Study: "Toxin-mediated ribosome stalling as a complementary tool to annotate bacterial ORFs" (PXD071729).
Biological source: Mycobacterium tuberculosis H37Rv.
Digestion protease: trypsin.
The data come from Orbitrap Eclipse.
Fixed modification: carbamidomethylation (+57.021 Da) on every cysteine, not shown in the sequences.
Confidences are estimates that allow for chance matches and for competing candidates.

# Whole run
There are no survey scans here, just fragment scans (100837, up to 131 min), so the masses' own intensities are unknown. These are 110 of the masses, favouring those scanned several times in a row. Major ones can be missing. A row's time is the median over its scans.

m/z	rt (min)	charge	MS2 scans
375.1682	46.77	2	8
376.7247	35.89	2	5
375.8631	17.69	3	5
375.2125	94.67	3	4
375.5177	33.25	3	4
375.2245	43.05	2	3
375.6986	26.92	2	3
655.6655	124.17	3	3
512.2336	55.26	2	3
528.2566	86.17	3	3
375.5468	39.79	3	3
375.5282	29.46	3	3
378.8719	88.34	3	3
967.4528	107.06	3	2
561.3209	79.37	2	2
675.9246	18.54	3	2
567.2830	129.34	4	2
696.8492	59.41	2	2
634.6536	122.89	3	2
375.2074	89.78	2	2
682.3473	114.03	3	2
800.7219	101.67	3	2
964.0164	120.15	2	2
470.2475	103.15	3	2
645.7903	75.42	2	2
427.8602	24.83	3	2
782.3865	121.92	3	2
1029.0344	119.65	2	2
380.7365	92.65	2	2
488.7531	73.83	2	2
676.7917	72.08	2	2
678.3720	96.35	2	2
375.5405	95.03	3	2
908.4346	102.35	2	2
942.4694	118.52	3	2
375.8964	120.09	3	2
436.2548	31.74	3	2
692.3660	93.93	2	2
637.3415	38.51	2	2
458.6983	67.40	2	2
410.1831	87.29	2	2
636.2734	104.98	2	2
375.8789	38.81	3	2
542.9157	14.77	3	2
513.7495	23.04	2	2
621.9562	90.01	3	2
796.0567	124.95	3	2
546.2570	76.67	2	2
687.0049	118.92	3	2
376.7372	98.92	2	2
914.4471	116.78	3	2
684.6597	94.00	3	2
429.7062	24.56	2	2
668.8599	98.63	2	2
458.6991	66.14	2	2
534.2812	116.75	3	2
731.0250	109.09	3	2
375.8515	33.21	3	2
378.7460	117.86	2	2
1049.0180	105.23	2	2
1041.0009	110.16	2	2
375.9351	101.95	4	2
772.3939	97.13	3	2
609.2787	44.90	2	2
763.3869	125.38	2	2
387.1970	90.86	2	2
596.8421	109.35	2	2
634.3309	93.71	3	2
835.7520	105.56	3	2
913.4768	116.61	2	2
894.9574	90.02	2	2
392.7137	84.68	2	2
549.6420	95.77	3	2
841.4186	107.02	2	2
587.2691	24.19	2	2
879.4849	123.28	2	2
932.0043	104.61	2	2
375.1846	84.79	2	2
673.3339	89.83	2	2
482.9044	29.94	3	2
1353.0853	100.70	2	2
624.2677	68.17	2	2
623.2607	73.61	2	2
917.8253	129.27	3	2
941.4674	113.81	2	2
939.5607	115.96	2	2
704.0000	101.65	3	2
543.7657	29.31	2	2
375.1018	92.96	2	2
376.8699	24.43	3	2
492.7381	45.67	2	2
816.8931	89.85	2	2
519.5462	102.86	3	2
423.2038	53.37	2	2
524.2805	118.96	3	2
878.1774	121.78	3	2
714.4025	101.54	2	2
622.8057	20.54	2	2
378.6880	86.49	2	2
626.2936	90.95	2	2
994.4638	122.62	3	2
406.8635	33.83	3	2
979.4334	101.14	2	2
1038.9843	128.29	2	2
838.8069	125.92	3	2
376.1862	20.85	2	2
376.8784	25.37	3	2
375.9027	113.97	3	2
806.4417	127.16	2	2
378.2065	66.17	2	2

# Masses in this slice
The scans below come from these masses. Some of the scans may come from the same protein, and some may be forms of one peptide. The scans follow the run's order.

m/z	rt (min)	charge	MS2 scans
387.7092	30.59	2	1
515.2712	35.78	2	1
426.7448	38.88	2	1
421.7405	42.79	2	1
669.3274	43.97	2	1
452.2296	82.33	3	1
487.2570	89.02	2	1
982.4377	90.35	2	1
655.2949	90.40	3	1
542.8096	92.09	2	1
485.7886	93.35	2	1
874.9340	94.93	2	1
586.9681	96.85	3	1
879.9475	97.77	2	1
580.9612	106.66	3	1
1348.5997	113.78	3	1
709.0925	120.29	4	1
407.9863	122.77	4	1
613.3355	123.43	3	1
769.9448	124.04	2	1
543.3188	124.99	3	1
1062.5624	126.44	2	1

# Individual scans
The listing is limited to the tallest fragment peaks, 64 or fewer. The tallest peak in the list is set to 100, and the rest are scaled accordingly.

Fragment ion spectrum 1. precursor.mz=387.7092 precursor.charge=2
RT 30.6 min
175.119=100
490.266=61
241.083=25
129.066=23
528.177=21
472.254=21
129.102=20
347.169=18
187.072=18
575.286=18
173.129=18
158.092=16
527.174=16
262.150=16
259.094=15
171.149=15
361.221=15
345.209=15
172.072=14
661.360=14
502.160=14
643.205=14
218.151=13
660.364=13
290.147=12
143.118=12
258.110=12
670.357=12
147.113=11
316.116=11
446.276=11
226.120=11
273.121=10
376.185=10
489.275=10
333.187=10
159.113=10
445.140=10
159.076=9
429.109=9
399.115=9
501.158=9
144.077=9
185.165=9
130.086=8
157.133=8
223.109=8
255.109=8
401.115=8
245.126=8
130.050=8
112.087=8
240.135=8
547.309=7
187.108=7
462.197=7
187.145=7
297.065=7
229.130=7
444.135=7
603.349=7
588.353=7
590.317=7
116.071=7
Identified fragments: 175.119 (y1), 262.150 (y2), 361.221 (y3), 490.266 (y4), 603.349 (y5), 660.364 (y6), 172.072 (b2), 158.092 (y1-17), 245.126 (y2-17), 472.254 (y4-18), 144.077 (a2), 112.087 (imm R-17)
Proposed sequence: NGIEVSR
Confidence: 0.99

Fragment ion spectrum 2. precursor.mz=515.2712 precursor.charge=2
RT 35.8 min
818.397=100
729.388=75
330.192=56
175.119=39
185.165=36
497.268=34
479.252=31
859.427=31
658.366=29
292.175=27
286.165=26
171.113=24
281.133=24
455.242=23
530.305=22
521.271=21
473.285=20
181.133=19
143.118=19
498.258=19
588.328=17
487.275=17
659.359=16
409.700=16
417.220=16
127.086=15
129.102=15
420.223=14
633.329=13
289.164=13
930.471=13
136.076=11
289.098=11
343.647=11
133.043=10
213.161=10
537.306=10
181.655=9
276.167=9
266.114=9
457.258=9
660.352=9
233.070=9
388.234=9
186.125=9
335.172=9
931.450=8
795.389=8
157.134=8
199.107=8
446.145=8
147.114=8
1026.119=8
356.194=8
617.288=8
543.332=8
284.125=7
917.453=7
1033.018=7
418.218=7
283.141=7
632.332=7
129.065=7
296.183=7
Identified fragments: 175.119 (y1), 473.285 (y4), 659.359 (y6), 859.427 (y8), 930.471 (y9), 171.113 (b2), 143.118 (a2)
Proposed sequence: VAEAADLGQR
Confidence: 0.90
Probable second peptide in the scan: LVCQIQNR, charge 2, m/z 515.78; its peaks: 213.161 (b2), 289.164 (y2), 417.220 (y3), 530.305 (y4), 658.366 (y5), 818.397 (y6)

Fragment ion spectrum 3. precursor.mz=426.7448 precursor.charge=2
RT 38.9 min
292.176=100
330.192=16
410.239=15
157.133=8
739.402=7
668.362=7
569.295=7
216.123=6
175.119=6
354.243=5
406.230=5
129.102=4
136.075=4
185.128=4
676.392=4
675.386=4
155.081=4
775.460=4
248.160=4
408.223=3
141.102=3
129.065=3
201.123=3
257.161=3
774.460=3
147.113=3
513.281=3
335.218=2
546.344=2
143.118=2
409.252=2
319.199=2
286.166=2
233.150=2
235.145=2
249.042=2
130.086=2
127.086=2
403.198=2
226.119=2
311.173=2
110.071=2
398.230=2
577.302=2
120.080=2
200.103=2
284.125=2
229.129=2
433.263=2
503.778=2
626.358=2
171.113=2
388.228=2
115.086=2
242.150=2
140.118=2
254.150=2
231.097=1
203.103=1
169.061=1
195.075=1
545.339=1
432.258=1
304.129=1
Identified fragments: 147.113 (y1), 248.160 (y2), 319.199 (y3), 406.230 (y4), 569.295 (y5), 668.362 (y6), 739.402 (y7), 185.128 (b2), 129.102 (y1-18), 130.086 (y1-17), 157.133 (a2), 136.075 (imm Y)
Proposed sequence: IAVYSATK
Confidence: 0.99

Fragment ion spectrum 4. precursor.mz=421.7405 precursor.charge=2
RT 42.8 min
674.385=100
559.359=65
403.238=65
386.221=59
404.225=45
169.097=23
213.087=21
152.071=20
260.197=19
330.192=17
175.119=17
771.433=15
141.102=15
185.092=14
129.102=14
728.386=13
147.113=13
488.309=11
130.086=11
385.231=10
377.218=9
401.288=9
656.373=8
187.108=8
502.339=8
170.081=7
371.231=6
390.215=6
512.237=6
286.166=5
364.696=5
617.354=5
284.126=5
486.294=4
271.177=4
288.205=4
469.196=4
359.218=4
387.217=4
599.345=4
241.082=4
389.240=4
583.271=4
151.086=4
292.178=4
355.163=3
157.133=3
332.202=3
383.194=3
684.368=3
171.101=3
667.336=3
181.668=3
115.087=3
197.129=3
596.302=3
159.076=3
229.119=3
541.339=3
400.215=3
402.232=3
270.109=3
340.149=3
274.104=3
Identified fragments: 175.119 (y1), 288.205 (y2), 401.288 (y3), 502.339 (y4), 559.359 (y5), 674.385 (y6), 771.433 (y7), 386.221 (y7^2), 169.097 (b2), 284.126 (b3), 271.177 (y2-17), 541.339 (y5-18), 656.373 (y6-18), 377.218 (y7-18^2), 151.086 (b2-18), 141.102 (a2), 159.076 (int GT), 185.092 (int PD-28), 213.087 (int PD), 270.109 (int PDG), 274.104 (int DGT)
Proposed sequence: APDGTLIR
Confidence: 0.99

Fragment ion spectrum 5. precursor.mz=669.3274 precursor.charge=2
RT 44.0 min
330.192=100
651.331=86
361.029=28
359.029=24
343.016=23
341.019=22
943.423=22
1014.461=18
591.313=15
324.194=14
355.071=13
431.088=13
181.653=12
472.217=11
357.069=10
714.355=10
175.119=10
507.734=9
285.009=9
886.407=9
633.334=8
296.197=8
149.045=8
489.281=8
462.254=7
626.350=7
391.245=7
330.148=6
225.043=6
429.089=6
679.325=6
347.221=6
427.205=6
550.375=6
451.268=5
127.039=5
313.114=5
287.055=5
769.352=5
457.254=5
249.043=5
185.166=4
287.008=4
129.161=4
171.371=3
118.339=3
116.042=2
Identified fragments: 175.119 (y1), 427.205 (y3), 714.355 (y6), 886.407 (y8), 943.423 (y9), 472.217 (y9^2), 1014.461 (y10), 507.734 (y10^2), 324.194 (b3), 296.197 (a3)
Proposed sequence: (-17.03)-QVIAGGDSTVHDR
Confidence: 0.99

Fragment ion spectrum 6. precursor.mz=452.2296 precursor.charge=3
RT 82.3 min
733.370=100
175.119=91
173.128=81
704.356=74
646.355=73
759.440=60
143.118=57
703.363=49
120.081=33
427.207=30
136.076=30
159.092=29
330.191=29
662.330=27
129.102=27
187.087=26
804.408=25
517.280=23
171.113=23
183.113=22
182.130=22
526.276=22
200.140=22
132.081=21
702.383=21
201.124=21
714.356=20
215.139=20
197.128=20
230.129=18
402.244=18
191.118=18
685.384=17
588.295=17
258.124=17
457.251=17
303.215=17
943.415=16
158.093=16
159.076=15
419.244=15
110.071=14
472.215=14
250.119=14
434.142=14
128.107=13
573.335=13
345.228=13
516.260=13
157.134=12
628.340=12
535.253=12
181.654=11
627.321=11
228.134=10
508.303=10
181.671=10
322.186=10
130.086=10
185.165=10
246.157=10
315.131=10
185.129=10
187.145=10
Relative to scan 5, the neutral mass is about 17.03 Da heavier. Recurring here: scan 5's y1, y3, y6, y9 and y9^2.
Identified fragments: 175.119 (y1), 427.207 (y3), 526.276 (y4), 627.321 (y5), 714.356 (y6), 943.415 (y9), 472.215 (y9^2), 228.134 (b2), 158.093 (y1-17), 200.140 (a2), 110.071 (imm H)
Proposed sequence: QVIAGGDSTVHDR
Confidence: 0.99

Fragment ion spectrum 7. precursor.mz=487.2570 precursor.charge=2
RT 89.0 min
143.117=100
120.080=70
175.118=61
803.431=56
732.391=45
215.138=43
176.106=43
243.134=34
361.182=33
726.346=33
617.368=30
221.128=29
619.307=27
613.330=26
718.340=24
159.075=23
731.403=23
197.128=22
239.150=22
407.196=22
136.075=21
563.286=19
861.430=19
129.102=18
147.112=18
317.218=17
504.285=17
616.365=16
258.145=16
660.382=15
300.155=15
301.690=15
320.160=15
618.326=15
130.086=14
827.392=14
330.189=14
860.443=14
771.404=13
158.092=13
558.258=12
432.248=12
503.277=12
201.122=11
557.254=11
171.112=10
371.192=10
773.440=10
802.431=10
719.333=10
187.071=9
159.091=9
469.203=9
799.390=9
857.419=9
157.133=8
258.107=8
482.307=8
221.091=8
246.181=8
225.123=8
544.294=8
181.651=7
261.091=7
Identified fragments: 175.118 (y1), 361.182 (y3), 718.340 (y6), 613.330 (b5), 799.390 (b7), 158.092 (y1-17), 857.419 (y7-17), 239.150 (b2-17)
Proposed sequence: VRLEDGER
Confidence: 0.90
Probable second peptide in the scan: FTYGVMEK, charge 2, m/z 487.74; its peaks: 147.112 (y1), 407.196 (y3), 563.286 (y5), 726.346 (y6), 827.392 (y7)

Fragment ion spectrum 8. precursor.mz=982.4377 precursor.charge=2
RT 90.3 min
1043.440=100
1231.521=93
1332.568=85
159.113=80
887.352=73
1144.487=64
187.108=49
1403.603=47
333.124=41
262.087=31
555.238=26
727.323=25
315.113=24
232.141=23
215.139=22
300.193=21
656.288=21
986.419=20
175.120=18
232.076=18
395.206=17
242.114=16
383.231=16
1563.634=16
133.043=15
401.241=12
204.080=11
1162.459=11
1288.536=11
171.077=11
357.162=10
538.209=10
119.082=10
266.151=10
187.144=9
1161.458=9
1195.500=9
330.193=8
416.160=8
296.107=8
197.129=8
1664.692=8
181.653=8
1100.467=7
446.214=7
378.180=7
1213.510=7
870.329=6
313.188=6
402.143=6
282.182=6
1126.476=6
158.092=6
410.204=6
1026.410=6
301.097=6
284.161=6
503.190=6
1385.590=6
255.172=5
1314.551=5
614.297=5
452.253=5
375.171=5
Identified fragments: 175.120 (y1), 232.141 (y2), 395.206 (y3), 555.238 (y4), 656.288 (y5), 727.323 (y6), 887.352 (y7), 986.419 (y8), 1043.440 (y9), 1144.487 (y10), 1231.521 (y11), 1332.568 (y12), 1403.603 (y13), 1563.634 (y14), 1664.692 (y15), 187.108 (b2), 300.193 (b3), 401.241 (b4), 158.092 (y1-17), 378.180 (y3-17), 538.209 (y4-17), 870.329 (y7-17), 1026.410 (y9-17), 1126.476 (y10-18), 1213.510 (y11-18), 1314.551 (y12-18), 1385.590 (y13-18), 282.182 (b3-18), 383.231 (b4-18), 614.297 (b6-18), 159.113 (a2), 187.144 (int LT-28), 197.129 (int LT-18), 204.080 (int CA-28), 215.139 (int LT), 232.076 (int CA), 262.087 (int TC), 315.113 (int TCA-18), 333.124 (int TCA), 357.162 (int LTC-18), 375.171 (int LTC), 133.043 (imm C(cam))
Proposed sequence: SVLTCATSTGVCATCYGR
Confidence: 0.99

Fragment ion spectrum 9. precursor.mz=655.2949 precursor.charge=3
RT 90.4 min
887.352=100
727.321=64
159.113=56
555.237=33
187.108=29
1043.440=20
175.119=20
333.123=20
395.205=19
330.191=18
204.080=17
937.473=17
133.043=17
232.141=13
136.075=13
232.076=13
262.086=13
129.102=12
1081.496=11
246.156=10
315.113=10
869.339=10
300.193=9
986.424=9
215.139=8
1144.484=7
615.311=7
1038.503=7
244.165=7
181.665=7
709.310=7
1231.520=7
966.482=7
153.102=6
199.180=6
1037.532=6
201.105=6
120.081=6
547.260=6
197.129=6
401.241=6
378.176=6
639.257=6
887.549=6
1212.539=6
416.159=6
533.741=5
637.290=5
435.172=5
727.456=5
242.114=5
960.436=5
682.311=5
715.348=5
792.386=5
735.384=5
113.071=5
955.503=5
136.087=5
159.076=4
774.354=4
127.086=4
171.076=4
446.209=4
The same neutral mass as scan 8, in a different charge state and at about the same time. Recurring here: scan 8's y3, y4, y6, y7, y8, y9, y10 and y11.
Identified fragments: 175.119 (y1), 232.141 (y2), 395.205 (y3), 555.237 (y4), 727.321 (y6), 887.352 (y7), 986.424 (y8), 1043.440 (y9), 1144.484 (y10), 1231.520 (y11), 187.108 (b2), 300.193 (b3), 401.241 (b4), 378.176 (y3-17), 639.257 (y5-17), 709.310 (y6-18), 869.339 (y7-18), 435.172 (y7-18^2), 715.348 (b7-18), 159.113 (a2), 159.076 (int TG), 197.129 (int LT-18), 204.080 (int CA-28), 215.139 (int LT), 232.076 (int CA), 262.086 (int TC), 315.113 (int TCA-18), 333.123 (int TCA), 446.209 (int LTCA), 133.043 (imm C(cam)), 136.075 (imm Y)
Proposed sequence: SVLTCATSTGVCATCYGR
Confidence: 0.99

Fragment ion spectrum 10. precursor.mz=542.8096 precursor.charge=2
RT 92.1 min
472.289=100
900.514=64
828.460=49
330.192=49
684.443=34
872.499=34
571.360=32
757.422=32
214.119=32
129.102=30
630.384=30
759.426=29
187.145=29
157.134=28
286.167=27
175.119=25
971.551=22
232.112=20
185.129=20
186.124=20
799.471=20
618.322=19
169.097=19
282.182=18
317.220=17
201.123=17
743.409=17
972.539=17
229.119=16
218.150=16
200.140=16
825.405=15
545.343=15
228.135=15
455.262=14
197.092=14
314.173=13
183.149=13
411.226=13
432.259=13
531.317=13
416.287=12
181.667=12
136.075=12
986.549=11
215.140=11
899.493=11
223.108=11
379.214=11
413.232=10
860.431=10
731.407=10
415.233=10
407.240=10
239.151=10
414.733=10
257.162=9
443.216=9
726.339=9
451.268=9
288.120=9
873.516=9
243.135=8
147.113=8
Identified fragments: 175.119 (y1), 432.259 (y4), 618.322 (y6), 731.407 (y7), 828.460 (y8), 414.733 (y8^2), 899.493 (y9), 186.124 (b2), 257.162 (b3), 415.233 (y4-17), 169.097 (b2-17), 239.151 (b3-18)
Proposed sequence: GKAPIADVTGR
Confidence: 0.99
Probable second peptide in the scan: VNLEVDVVAK, charge 2, m/z 543.31; its peaks: 147.113 (y1), 214.119 (b2), 218.150 (y2), 317.220 (y3), 416.287 (y4), 531.317 (y5), 630.384 (y6), 759.426 (y7), 986.549 (y9)

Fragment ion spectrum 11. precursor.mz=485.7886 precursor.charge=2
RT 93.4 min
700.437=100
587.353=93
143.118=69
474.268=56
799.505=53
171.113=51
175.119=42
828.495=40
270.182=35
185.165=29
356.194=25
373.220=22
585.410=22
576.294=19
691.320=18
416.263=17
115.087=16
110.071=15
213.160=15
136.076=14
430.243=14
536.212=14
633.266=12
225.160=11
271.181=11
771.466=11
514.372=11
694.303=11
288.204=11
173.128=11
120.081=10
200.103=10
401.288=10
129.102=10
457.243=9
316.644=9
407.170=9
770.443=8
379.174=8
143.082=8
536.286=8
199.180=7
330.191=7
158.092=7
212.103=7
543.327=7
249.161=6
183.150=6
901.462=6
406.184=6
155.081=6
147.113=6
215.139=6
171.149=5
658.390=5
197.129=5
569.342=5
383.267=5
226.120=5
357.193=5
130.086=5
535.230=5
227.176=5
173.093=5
Identified fragments: 175.119 (y1), 288.204 (y2), 401.288 (y3), 514.372 (y4), 585.410 (y5), 700.437 (y6), 828.495 (y8), 143.082 (b2), 200.103 (b3), 158.092 (y1-17), 115.087 (a2)
Proposed sequence: AAGADALIIR
Confidence: 0.99
Probable second peptide in the scan: AVVLITPTR, charge 2, m/z 485.31; its peaks: 171.113 (b2), 270.182 (b3), 373.220 (y3), 383.267 (b4), 474.268 (y4), 587.353 (y5), 799.505 (y7)

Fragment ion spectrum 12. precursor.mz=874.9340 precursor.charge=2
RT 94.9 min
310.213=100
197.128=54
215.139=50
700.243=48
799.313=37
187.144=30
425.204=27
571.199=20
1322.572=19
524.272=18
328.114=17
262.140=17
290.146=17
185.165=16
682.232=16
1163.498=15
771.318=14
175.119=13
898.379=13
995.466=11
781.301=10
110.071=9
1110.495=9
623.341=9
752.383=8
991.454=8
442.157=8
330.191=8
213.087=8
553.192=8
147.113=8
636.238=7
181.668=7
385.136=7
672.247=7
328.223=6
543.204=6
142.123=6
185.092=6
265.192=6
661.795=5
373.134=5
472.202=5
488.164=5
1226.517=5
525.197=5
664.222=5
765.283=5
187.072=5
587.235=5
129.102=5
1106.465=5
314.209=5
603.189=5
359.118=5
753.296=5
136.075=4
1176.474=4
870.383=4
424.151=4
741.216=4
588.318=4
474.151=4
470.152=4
Identified fragments: 147.113 (y1), 262.140 (y2), 425.204 (y3), 524.272 (y4), 623.341 (y5), 752.383 (y6), 995.466 (y9), 1110.495 (y10), 1322.572 (y12), 661.795 (y12^2), 215.139 (b2), 328.223 (b3), 129.102 (y1-18), 197.128 (b2-18), 310.213 (b3-18), 187.144 (a2), 185.092 (int PD-28), 187.072 (int GE), 213.087 (int PD), 314.209 (int TIV), 328.114 (int PDD), 359.118 (int DGGE), 373.134 (int GGEE), 385.136 (int PDDG), 442.157 (int PDDGG), 571.199 (int PDDGGE), 136.075 (imm Y)
Proposed sequence: ITIVPDDGGEEVVYDK
Confidence: 0.99

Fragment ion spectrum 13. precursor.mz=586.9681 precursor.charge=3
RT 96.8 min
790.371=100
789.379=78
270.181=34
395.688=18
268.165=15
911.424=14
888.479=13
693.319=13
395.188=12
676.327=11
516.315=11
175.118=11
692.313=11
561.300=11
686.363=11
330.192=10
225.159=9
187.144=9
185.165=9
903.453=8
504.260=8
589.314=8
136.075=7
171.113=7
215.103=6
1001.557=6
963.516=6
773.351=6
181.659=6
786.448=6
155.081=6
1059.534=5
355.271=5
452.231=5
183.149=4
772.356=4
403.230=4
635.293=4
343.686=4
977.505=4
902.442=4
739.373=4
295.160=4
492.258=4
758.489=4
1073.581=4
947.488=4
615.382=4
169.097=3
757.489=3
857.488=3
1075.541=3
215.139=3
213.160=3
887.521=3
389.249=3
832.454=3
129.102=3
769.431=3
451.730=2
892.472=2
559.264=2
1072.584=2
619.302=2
Identified fragments: 175.118 (y1), 403.230 (y3), 516.315 (y4), 615.382 (y5), 786.448 (y7), 857.488 (y8), 215.139 (b2), 187.144 (a2)
Proposed sequence: TLGTDAVDEAGNVIVER
Confidence: 0.90
Probable second peptide in the scan: GDLRGEPADYPPPGYR, charge 3, m/z 587.29; its peaks: 492.258 (y4), 589.314 (y5), 686.363 (y6), 911.424 (b9)

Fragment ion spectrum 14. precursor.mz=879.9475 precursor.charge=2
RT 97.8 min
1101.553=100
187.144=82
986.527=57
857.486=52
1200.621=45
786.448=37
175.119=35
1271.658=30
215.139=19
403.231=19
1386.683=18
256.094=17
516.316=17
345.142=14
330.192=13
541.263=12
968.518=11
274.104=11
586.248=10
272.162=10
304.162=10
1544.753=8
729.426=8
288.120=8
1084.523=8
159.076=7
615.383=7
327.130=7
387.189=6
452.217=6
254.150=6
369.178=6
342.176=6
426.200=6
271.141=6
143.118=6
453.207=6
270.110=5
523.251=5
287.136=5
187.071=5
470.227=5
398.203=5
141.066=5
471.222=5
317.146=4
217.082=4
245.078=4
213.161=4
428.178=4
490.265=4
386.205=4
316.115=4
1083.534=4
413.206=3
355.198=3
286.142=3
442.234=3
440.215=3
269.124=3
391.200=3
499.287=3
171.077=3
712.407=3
Same neutral mass as scan 13, in a different charge state. Shared peaks include that scan's b2, y1, y3, y4, y5, y7 and y8.
Identified fragments: 175.119 (y1), 304.162 (y2), 403.231 (y3), 516.316 (y4), 615.383 (y5), 729.426 (y6), 786.448 (y7), 857.486 (y8), 986.527 (y9), 1101.553 (y10), 1200.621 (y11), 1271.658 (y12), 1386.683 (y13), 1544.753 (y15), 215.139 (b2), 272.162 (b3), 287.136 (y2-17), 386.205 (y3-17), 499.287 (y4-17), 712.407 (y6-17), 968.518 (y9-18), 1083.534 (y10-18), 1084.523 (y10-17), 254.150 (b3-18), 355.198 (b4-18), 470.227 (b5-18), 541.263 (b6-18), 187.144 (a2), 141.066 (int GT-18), 159.076 (int GT), 187.071 (int DA), 213.161 (int VI), 217.082 (int TD), 245.078 (int DE), 256.094 (int GTD-18), 270.110 (int TDA-18), 271.141 (int GNV), 274.104 (int GTD), 286.142 (int DAV), 288.120 (int TDA), 316.115 (int DEA), 342.176 (int AGNV), 345.142 (int GTDA), 387.189 (int LGTD)
Proposed sequence: TLGTDAVDEAGNVIVER
Confidence: 0.99

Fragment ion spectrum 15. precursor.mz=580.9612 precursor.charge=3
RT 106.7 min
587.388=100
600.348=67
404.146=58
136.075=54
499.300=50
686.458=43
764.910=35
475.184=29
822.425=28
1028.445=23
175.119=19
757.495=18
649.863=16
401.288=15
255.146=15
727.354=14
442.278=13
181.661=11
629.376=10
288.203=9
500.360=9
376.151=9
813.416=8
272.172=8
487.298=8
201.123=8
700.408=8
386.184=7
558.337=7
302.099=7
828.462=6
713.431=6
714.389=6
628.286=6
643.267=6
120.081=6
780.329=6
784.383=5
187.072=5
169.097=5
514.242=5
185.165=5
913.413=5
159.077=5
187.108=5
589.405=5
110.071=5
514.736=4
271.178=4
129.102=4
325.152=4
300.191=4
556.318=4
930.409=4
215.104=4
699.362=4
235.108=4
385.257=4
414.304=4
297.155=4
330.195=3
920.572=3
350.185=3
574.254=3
Identified fragments: 175.119 (y1), 272.172 (y2), 385.257 (y3), 442.278 (y4), 499.300 (y5), 600.348 (y6), 713.431 (y7), 828.462 (y8), 386.184 (b3), 514.242 (b4), 628.286 (b6), 727.354 (b7), 784.383 (b8), 913.413 (b9), 1028.445 (b10), 255.146 (y2-17), 699.362 (a7), 302.099 (int GED), 110.071 (imm H), 120.081 (imm F)
Proposed sequence: TFHQGGVGEDITGGLPR
Confidence: 0.99
Probable second peptide in the scan: VDTEAERELAAAAQIR, charge 3, m/z 581.64; its peaks: 215.104 (b2), 288.203 (y2), 487.298 (y4), 558.337 (y5), 629.376 (y6), 700.408 (y7)

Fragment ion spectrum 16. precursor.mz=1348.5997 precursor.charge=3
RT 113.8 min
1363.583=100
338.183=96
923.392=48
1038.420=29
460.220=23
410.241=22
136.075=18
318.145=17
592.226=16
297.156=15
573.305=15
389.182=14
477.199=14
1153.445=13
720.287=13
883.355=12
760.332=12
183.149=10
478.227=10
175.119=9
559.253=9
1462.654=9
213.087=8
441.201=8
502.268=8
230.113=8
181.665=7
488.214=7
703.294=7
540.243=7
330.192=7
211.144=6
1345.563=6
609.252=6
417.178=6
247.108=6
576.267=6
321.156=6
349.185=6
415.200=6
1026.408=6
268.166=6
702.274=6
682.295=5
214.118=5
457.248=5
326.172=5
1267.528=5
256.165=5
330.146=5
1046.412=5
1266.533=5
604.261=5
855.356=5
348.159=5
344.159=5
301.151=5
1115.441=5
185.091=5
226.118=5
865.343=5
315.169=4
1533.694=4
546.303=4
Identified fragments: 175.119 (y1), 338.183 (y2), 540.243 (y4), 760.332 (y6), 923.392 (y7), 1038.420 (y8), 1153.445 (y9), 1266.533 (y10), 1363.583 (y11), 682.295 (y11^2), 1462.654 (y12), 1533.694 (y13), 214.118 (b3), 478.227 (b5), 321.156 (y2-17), 1345.563 (y11-18), 460.220 (b5-18), 573.305 (b6-18), 183.149 (int IP-28), 185.091 (int PS), 211.144 (int IP), 213.087 (int PD), 230.113 (int ATG), 268.166 (int AVP), 301.151 (int GAAT), 326.172 (int PLD), 330.146 (int PSY-18), 348.159 (int PSY), 417.178 (int PDFG), 441.201 (int PLDD), 477.199 (int PSYE), 488.214 (int PDFGA), 559.253 (int PDFGAA), 592.226 (int PSYED), 604.261 (int PLDDY), 720.287 (int PSYEDQ), 136.075 (imm Y), 1267.528 (y10 isotope)
Proposed sequence: AAAYTIPSYEDQYYSPDFGAATGAAVPLDDYGYSDYR
Confidence: 0.90

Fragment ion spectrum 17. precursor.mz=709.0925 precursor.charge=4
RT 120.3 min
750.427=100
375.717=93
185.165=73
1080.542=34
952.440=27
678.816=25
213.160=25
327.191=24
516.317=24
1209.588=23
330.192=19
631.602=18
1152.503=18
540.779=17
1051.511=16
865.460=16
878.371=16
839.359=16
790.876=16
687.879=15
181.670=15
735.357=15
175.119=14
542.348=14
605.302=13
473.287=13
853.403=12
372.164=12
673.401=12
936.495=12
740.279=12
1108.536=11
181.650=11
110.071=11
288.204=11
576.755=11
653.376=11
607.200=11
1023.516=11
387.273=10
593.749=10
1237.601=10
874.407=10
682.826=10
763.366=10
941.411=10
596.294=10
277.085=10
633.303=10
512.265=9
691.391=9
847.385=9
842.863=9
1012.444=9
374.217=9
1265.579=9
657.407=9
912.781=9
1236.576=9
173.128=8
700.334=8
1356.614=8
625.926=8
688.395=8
Identified fragments: 175.119 (y1), 288.204 (y2), 387.273 (y3), 516.317 (y4), 653.376 (y5), 327.191 (y5^2), 750.427 (y6), 375.717 (y6^2), 865.460 (y7), 936.495 (y8), 1023.516 (y9), 512.265 (y9^2), 1080.542 (y10), 540.779 (y10^2), 1209.588 (y11), 605.302 (y11^2), 1356.614 (y12), 678.816 (y12^2), 735.357 (y13^2), 874.407 (y24^3), 213.160 (b2), 952.440 (b9), 1051.511 (b10), 1108.536 (b11), 1236.576 (b12), 682.826 (b13^2), 596.294 (y11-18^2), 790.876 (y14-17^2), 185.165 (a2), 277.085 (int M(+15.99)E), 110.071 (imm H)
Proposed sequence: VLSDGDHVEVGQQLM(+15.99)EGSADPHEVLR
Confidence: 0.99

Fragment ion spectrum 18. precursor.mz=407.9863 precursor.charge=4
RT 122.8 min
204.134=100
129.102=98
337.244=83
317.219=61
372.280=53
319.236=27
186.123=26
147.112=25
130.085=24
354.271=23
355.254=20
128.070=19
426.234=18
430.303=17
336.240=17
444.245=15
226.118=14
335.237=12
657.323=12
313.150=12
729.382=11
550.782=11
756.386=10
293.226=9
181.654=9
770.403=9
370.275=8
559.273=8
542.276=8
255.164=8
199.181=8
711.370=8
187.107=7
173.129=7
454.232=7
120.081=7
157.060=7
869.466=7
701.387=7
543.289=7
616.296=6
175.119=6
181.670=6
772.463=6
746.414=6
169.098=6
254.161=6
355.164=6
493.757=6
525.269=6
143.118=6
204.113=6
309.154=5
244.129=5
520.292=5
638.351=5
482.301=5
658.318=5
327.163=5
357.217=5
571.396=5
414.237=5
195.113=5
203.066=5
Identified fragments: 147.112 (y1), 204.134 (y2), 317.219 (y3), 430.303 (y4), 772.463 (y7), 203.066 (b2), 444.245 (b4), 559.273 (b5), 616.296 (b6), 729.382 (b7), 493.757 (b9^2), 550.782 (b10^2), 129.102 (y1-18), 130.085 (y1-17), 186.123 (y2-18), 187.107 (y2-17), 313.150 (b3-18), 426.234 (b4-18), 711.370 (b7-18), 542.276 (b10-17^2), 701.387 (a7), 414.237 (int KLN(+0.98)G)
Proposed sequence: SDKLN(+0.98)GLKENVIIGK
Confidence: 0.98

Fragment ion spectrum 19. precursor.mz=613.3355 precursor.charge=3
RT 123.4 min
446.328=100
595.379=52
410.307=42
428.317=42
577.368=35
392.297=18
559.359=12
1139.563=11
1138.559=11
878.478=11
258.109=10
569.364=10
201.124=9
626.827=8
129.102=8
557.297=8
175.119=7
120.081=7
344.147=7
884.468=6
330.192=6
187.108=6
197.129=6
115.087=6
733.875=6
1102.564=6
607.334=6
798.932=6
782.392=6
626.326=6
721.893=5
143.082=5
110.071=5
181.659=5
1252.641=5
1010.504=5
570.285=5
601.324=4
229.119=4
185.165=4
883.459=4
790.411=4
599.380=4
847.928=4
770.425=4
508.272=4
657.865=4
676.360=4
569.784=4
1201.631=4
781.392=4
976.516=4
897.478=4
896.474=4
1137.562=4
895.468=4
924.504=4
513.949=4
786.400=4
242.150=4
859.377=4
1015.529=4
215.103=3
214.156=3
Identified fragments: 175.119 (y1), 878.478 (y8), 1015.529 (y9), 508.272 (y9^2), 1102.564 (y10), 1201.631 (y11), 601.324 (y11^2), 657.865 (y12^2), 721.893 (y14^2), 770.425 (y15^2), 513.949 (y15^3), 798.932 (y16^2), 242.150 (b2), 790.411 (y16-17^2), 214.156 (a2), 607.334 (p-18^3), 110.071 (imm H)
Proposed sequence: QLGPGAIVSHGGIDYVVR
Confidence: 0.90

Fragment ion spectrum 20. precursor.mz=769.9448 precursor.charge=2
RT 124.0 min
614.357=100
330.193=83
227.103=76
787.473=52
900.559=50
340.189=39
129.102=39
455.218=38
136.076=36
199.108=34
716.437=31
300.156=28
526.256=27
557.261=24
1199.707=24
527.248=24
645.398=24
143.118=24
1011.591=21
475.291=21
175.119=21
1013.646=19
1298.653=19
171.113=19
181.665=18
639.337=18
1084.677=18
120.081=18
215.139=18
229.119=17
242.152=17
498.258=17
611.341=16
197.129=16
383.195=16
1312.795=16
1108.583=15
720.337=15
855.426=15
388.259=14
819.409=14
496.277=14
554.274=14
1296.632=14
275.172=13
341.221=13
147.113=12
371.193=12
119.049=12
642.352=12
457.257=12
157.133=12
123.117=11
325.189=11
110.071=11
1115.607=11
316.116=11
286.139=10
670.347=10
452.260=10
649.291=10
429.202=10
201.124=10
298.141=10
Identified fragments: 147.113 (y1), 475.291 (y4), 645.398 (y6), 716.437 (y7), 787.473 (y8), 900.559 (y9), 1013.646 (y10), 1084.677 (y11), 1199.707 (y12), 1312.795 (y13), 227.103 (b2), 340.189 (b3), 455.218 (b4), 526.256 (b5), 639.337 (b6), 129.102 (y1-18), 199.108 (a2), 498.258 (a5), 611.341 (a6), 242.152 (int AGI), 300.156 (int IDA), 429.202 (int EIDA)
Proposed sequence: PEIDALLAAGITQVK
Confidence: 0.99

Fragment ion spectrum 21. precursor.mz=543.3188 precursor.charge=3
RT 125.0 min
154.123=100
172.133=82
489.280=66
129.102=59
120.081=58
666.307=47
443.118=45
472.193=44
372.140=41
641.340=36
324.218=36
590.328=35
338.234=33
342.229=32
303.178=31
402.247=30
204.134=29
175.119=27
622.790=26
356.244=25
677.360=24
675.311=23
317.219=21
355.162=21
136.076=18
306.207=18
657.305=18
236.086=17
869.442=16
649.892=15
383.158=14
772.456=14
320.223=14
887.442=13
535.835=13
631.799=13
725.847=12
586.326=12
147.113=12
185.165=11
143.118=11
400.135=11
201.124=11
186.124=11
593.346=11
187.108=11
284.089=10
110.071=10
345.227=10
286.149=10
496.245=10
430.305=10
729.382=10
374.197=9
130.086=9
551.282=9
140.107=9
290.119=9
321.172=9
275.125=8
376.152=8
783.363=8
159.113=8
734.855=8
Relative to scan 18, this peptide measures about 0.98 Da lighter. The peaks in common include scan 18's y1, y2, y3, y4 and y7.
Identified fragments: 147.113 (y1), 204.134 (y2), 317.219 (y3), 159.113 (y3^2), 430.305 (y4), 772.456 (y7), 535.835 (y10^2), 129.102 (y1-18), 130.086 (y1-17), 186.124 (y2-18), 187.108 (y2-17)
Proposed sequence: SDKLNGLKENVIIGK
Confidence: 0.90
Probable second peptide in the scan: EGDVLVHHPYDSFSTSVQR, charge 4, m/z 544.01; its peaks: 175.119 (y1), 303.178 (y2), 402.247 (y3), 489.280 (y4), 590.328 (y5), 677.360 (y6), 887.442 (b8)

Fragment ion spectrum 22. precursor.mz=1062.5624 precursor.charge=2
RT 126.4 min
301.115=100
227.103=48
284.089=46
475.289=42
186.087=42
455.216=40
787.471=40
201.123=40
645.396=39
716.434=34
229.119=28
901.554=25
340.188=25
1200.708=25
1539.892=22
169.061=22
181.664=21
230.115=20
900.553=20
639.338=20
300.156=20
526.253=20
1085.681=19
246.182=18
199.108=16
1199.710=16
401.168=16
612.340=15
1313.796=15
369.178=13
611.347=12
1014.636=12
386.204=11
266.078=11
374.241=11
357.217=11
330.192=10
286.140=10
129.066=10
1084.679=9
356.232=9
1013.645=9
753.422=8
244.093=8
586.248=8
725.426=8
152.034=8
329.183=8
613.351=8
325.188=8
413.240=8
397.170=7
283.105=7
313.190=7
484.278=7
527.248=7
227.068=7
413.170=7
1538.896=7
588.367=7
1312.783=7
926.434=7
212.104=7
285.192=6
Relative to scan 20, this peptide measures about 585.24 Da heavier. The peaks in common include that scan's y6, y7, y8, y9, y10, y11, y12 and y13.
Identified fragments: 246.182 (y2), 374.241 (y3), 475.289 (y4), 588.367 (y5), 645.396 (y6), 716.434 (y7), 787.471 (y8), 900.553 (y9), 1013.645 (y10), 1084.679 (y11), 1199.710 (y12), 1312.783 (y13), 1538.896 (y15), 186.087 (b2), 301.115 (b3), 586.248 (b6), 356.232 (y3-18), 357.217 (y3-17), 169.061 (b2-17), 283.105 (b3-18), 284.089 (b3-17), 397.170 (b4-17), 129.066 (int AG), 199.108 (int PE-28), 201.123 (int DL-28), 212.104 (int TQ-18), 227.103 (int PE), 229.119 (int DL), 230.115 (int TQ), 244.093 (int QD), 286.140 (int DLG), 300.156 (int IDA), 313.190 (int LAAG), 329.183 (int TQV), 340.188 (int PEI), 401.168 (int DLGD), 413.240 (int IDAL), 455.216 (int DPEI), 526.253 (int PEIDA), 639.338 (int PEIDAL)
Proposed sequence: GQDLGDPEIDALLAAGITQVK
Confidence: 0.99

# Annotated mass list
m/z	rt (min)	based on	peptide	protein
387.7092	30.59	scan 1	NGIEVSR	Conserved protein (P71792)
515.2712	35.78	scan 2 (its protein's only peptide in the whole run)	VAEAADLGQR	Rv1128c (or a close relative) (rests on one peptide)
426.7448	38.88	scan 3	IAVYSATK	Probable short-chain type dehydrogenase/reductase (O07749)
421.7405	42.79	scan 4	APDGTLIR	rpoC
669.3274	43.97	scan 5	(-17.03)-QVIAGGDSTVHDR	Conserved protein (P71792)
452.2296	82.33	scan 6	QVIAGGDSTVHDR	Conserved protein (P71792)
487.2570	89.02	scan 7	VRLEDGER	rpoC
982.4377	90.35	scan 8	SVLTCATSTGVCATCYGR	rpoC
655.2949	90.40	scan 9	SVLTCATSTGVCATCYGR	rpoC
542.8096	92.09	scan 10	GKAPIADVTGR	rpoC
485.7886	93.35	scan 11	AAGADALIIR	pyrB
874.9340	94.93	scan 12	ITIVPDDGGEEVVYDK	rpoC
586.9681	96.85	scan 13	TLGTDAVDEAGNVIVER	rpoC
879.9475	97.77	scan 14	TLGTDAVDEAGNVIVER	rpoC
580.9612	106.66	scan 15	TFHQGGVGEDITGGLPR	rpoC
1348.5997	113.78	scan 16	AAAYTIPSYEDQYYSPDFGAATGAAVPLDDYGYSDYR	rpoC
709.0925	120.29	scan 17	VLSDGDHVEVGQQLM(+15.99)EGSADPHEVLR	rpoC
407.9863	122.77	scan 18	SDKLN(+0.98)GLKENVIIGK	rpoC
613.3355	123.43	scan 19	QLGPGAIVSHGGIDYVVR	Rv2597
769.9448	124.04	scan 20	PEIDALLAAGITQVK	rpoC
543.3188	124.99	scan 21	SDKLNGLKENVIIGK	rpoC
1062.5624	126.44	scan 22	GQDLGDPEIDALLAAGITQVK	rpoC

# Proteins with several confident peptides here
- Scans 1, 5 and 6: 2 peptides of Conserved protein (Rv1513, P71792). These scans cover residues 14-20 and 170-182 of its 243 residues.
- Scans 4, 7, 8, 9, 10, 12, 13, 14, 15, 16, 17, 18, 20, 21 and 22: 12 peptides of DNA-directed RNA polymerase subunit beta' (rpoC, P9WGY7). These scans cover residues 905-912, 924-961, 964-981, 1014-1030, 1042-1060, 1064-1079, 1098-1123, 1242-1256 and 1280-1316 of its 1316 residues.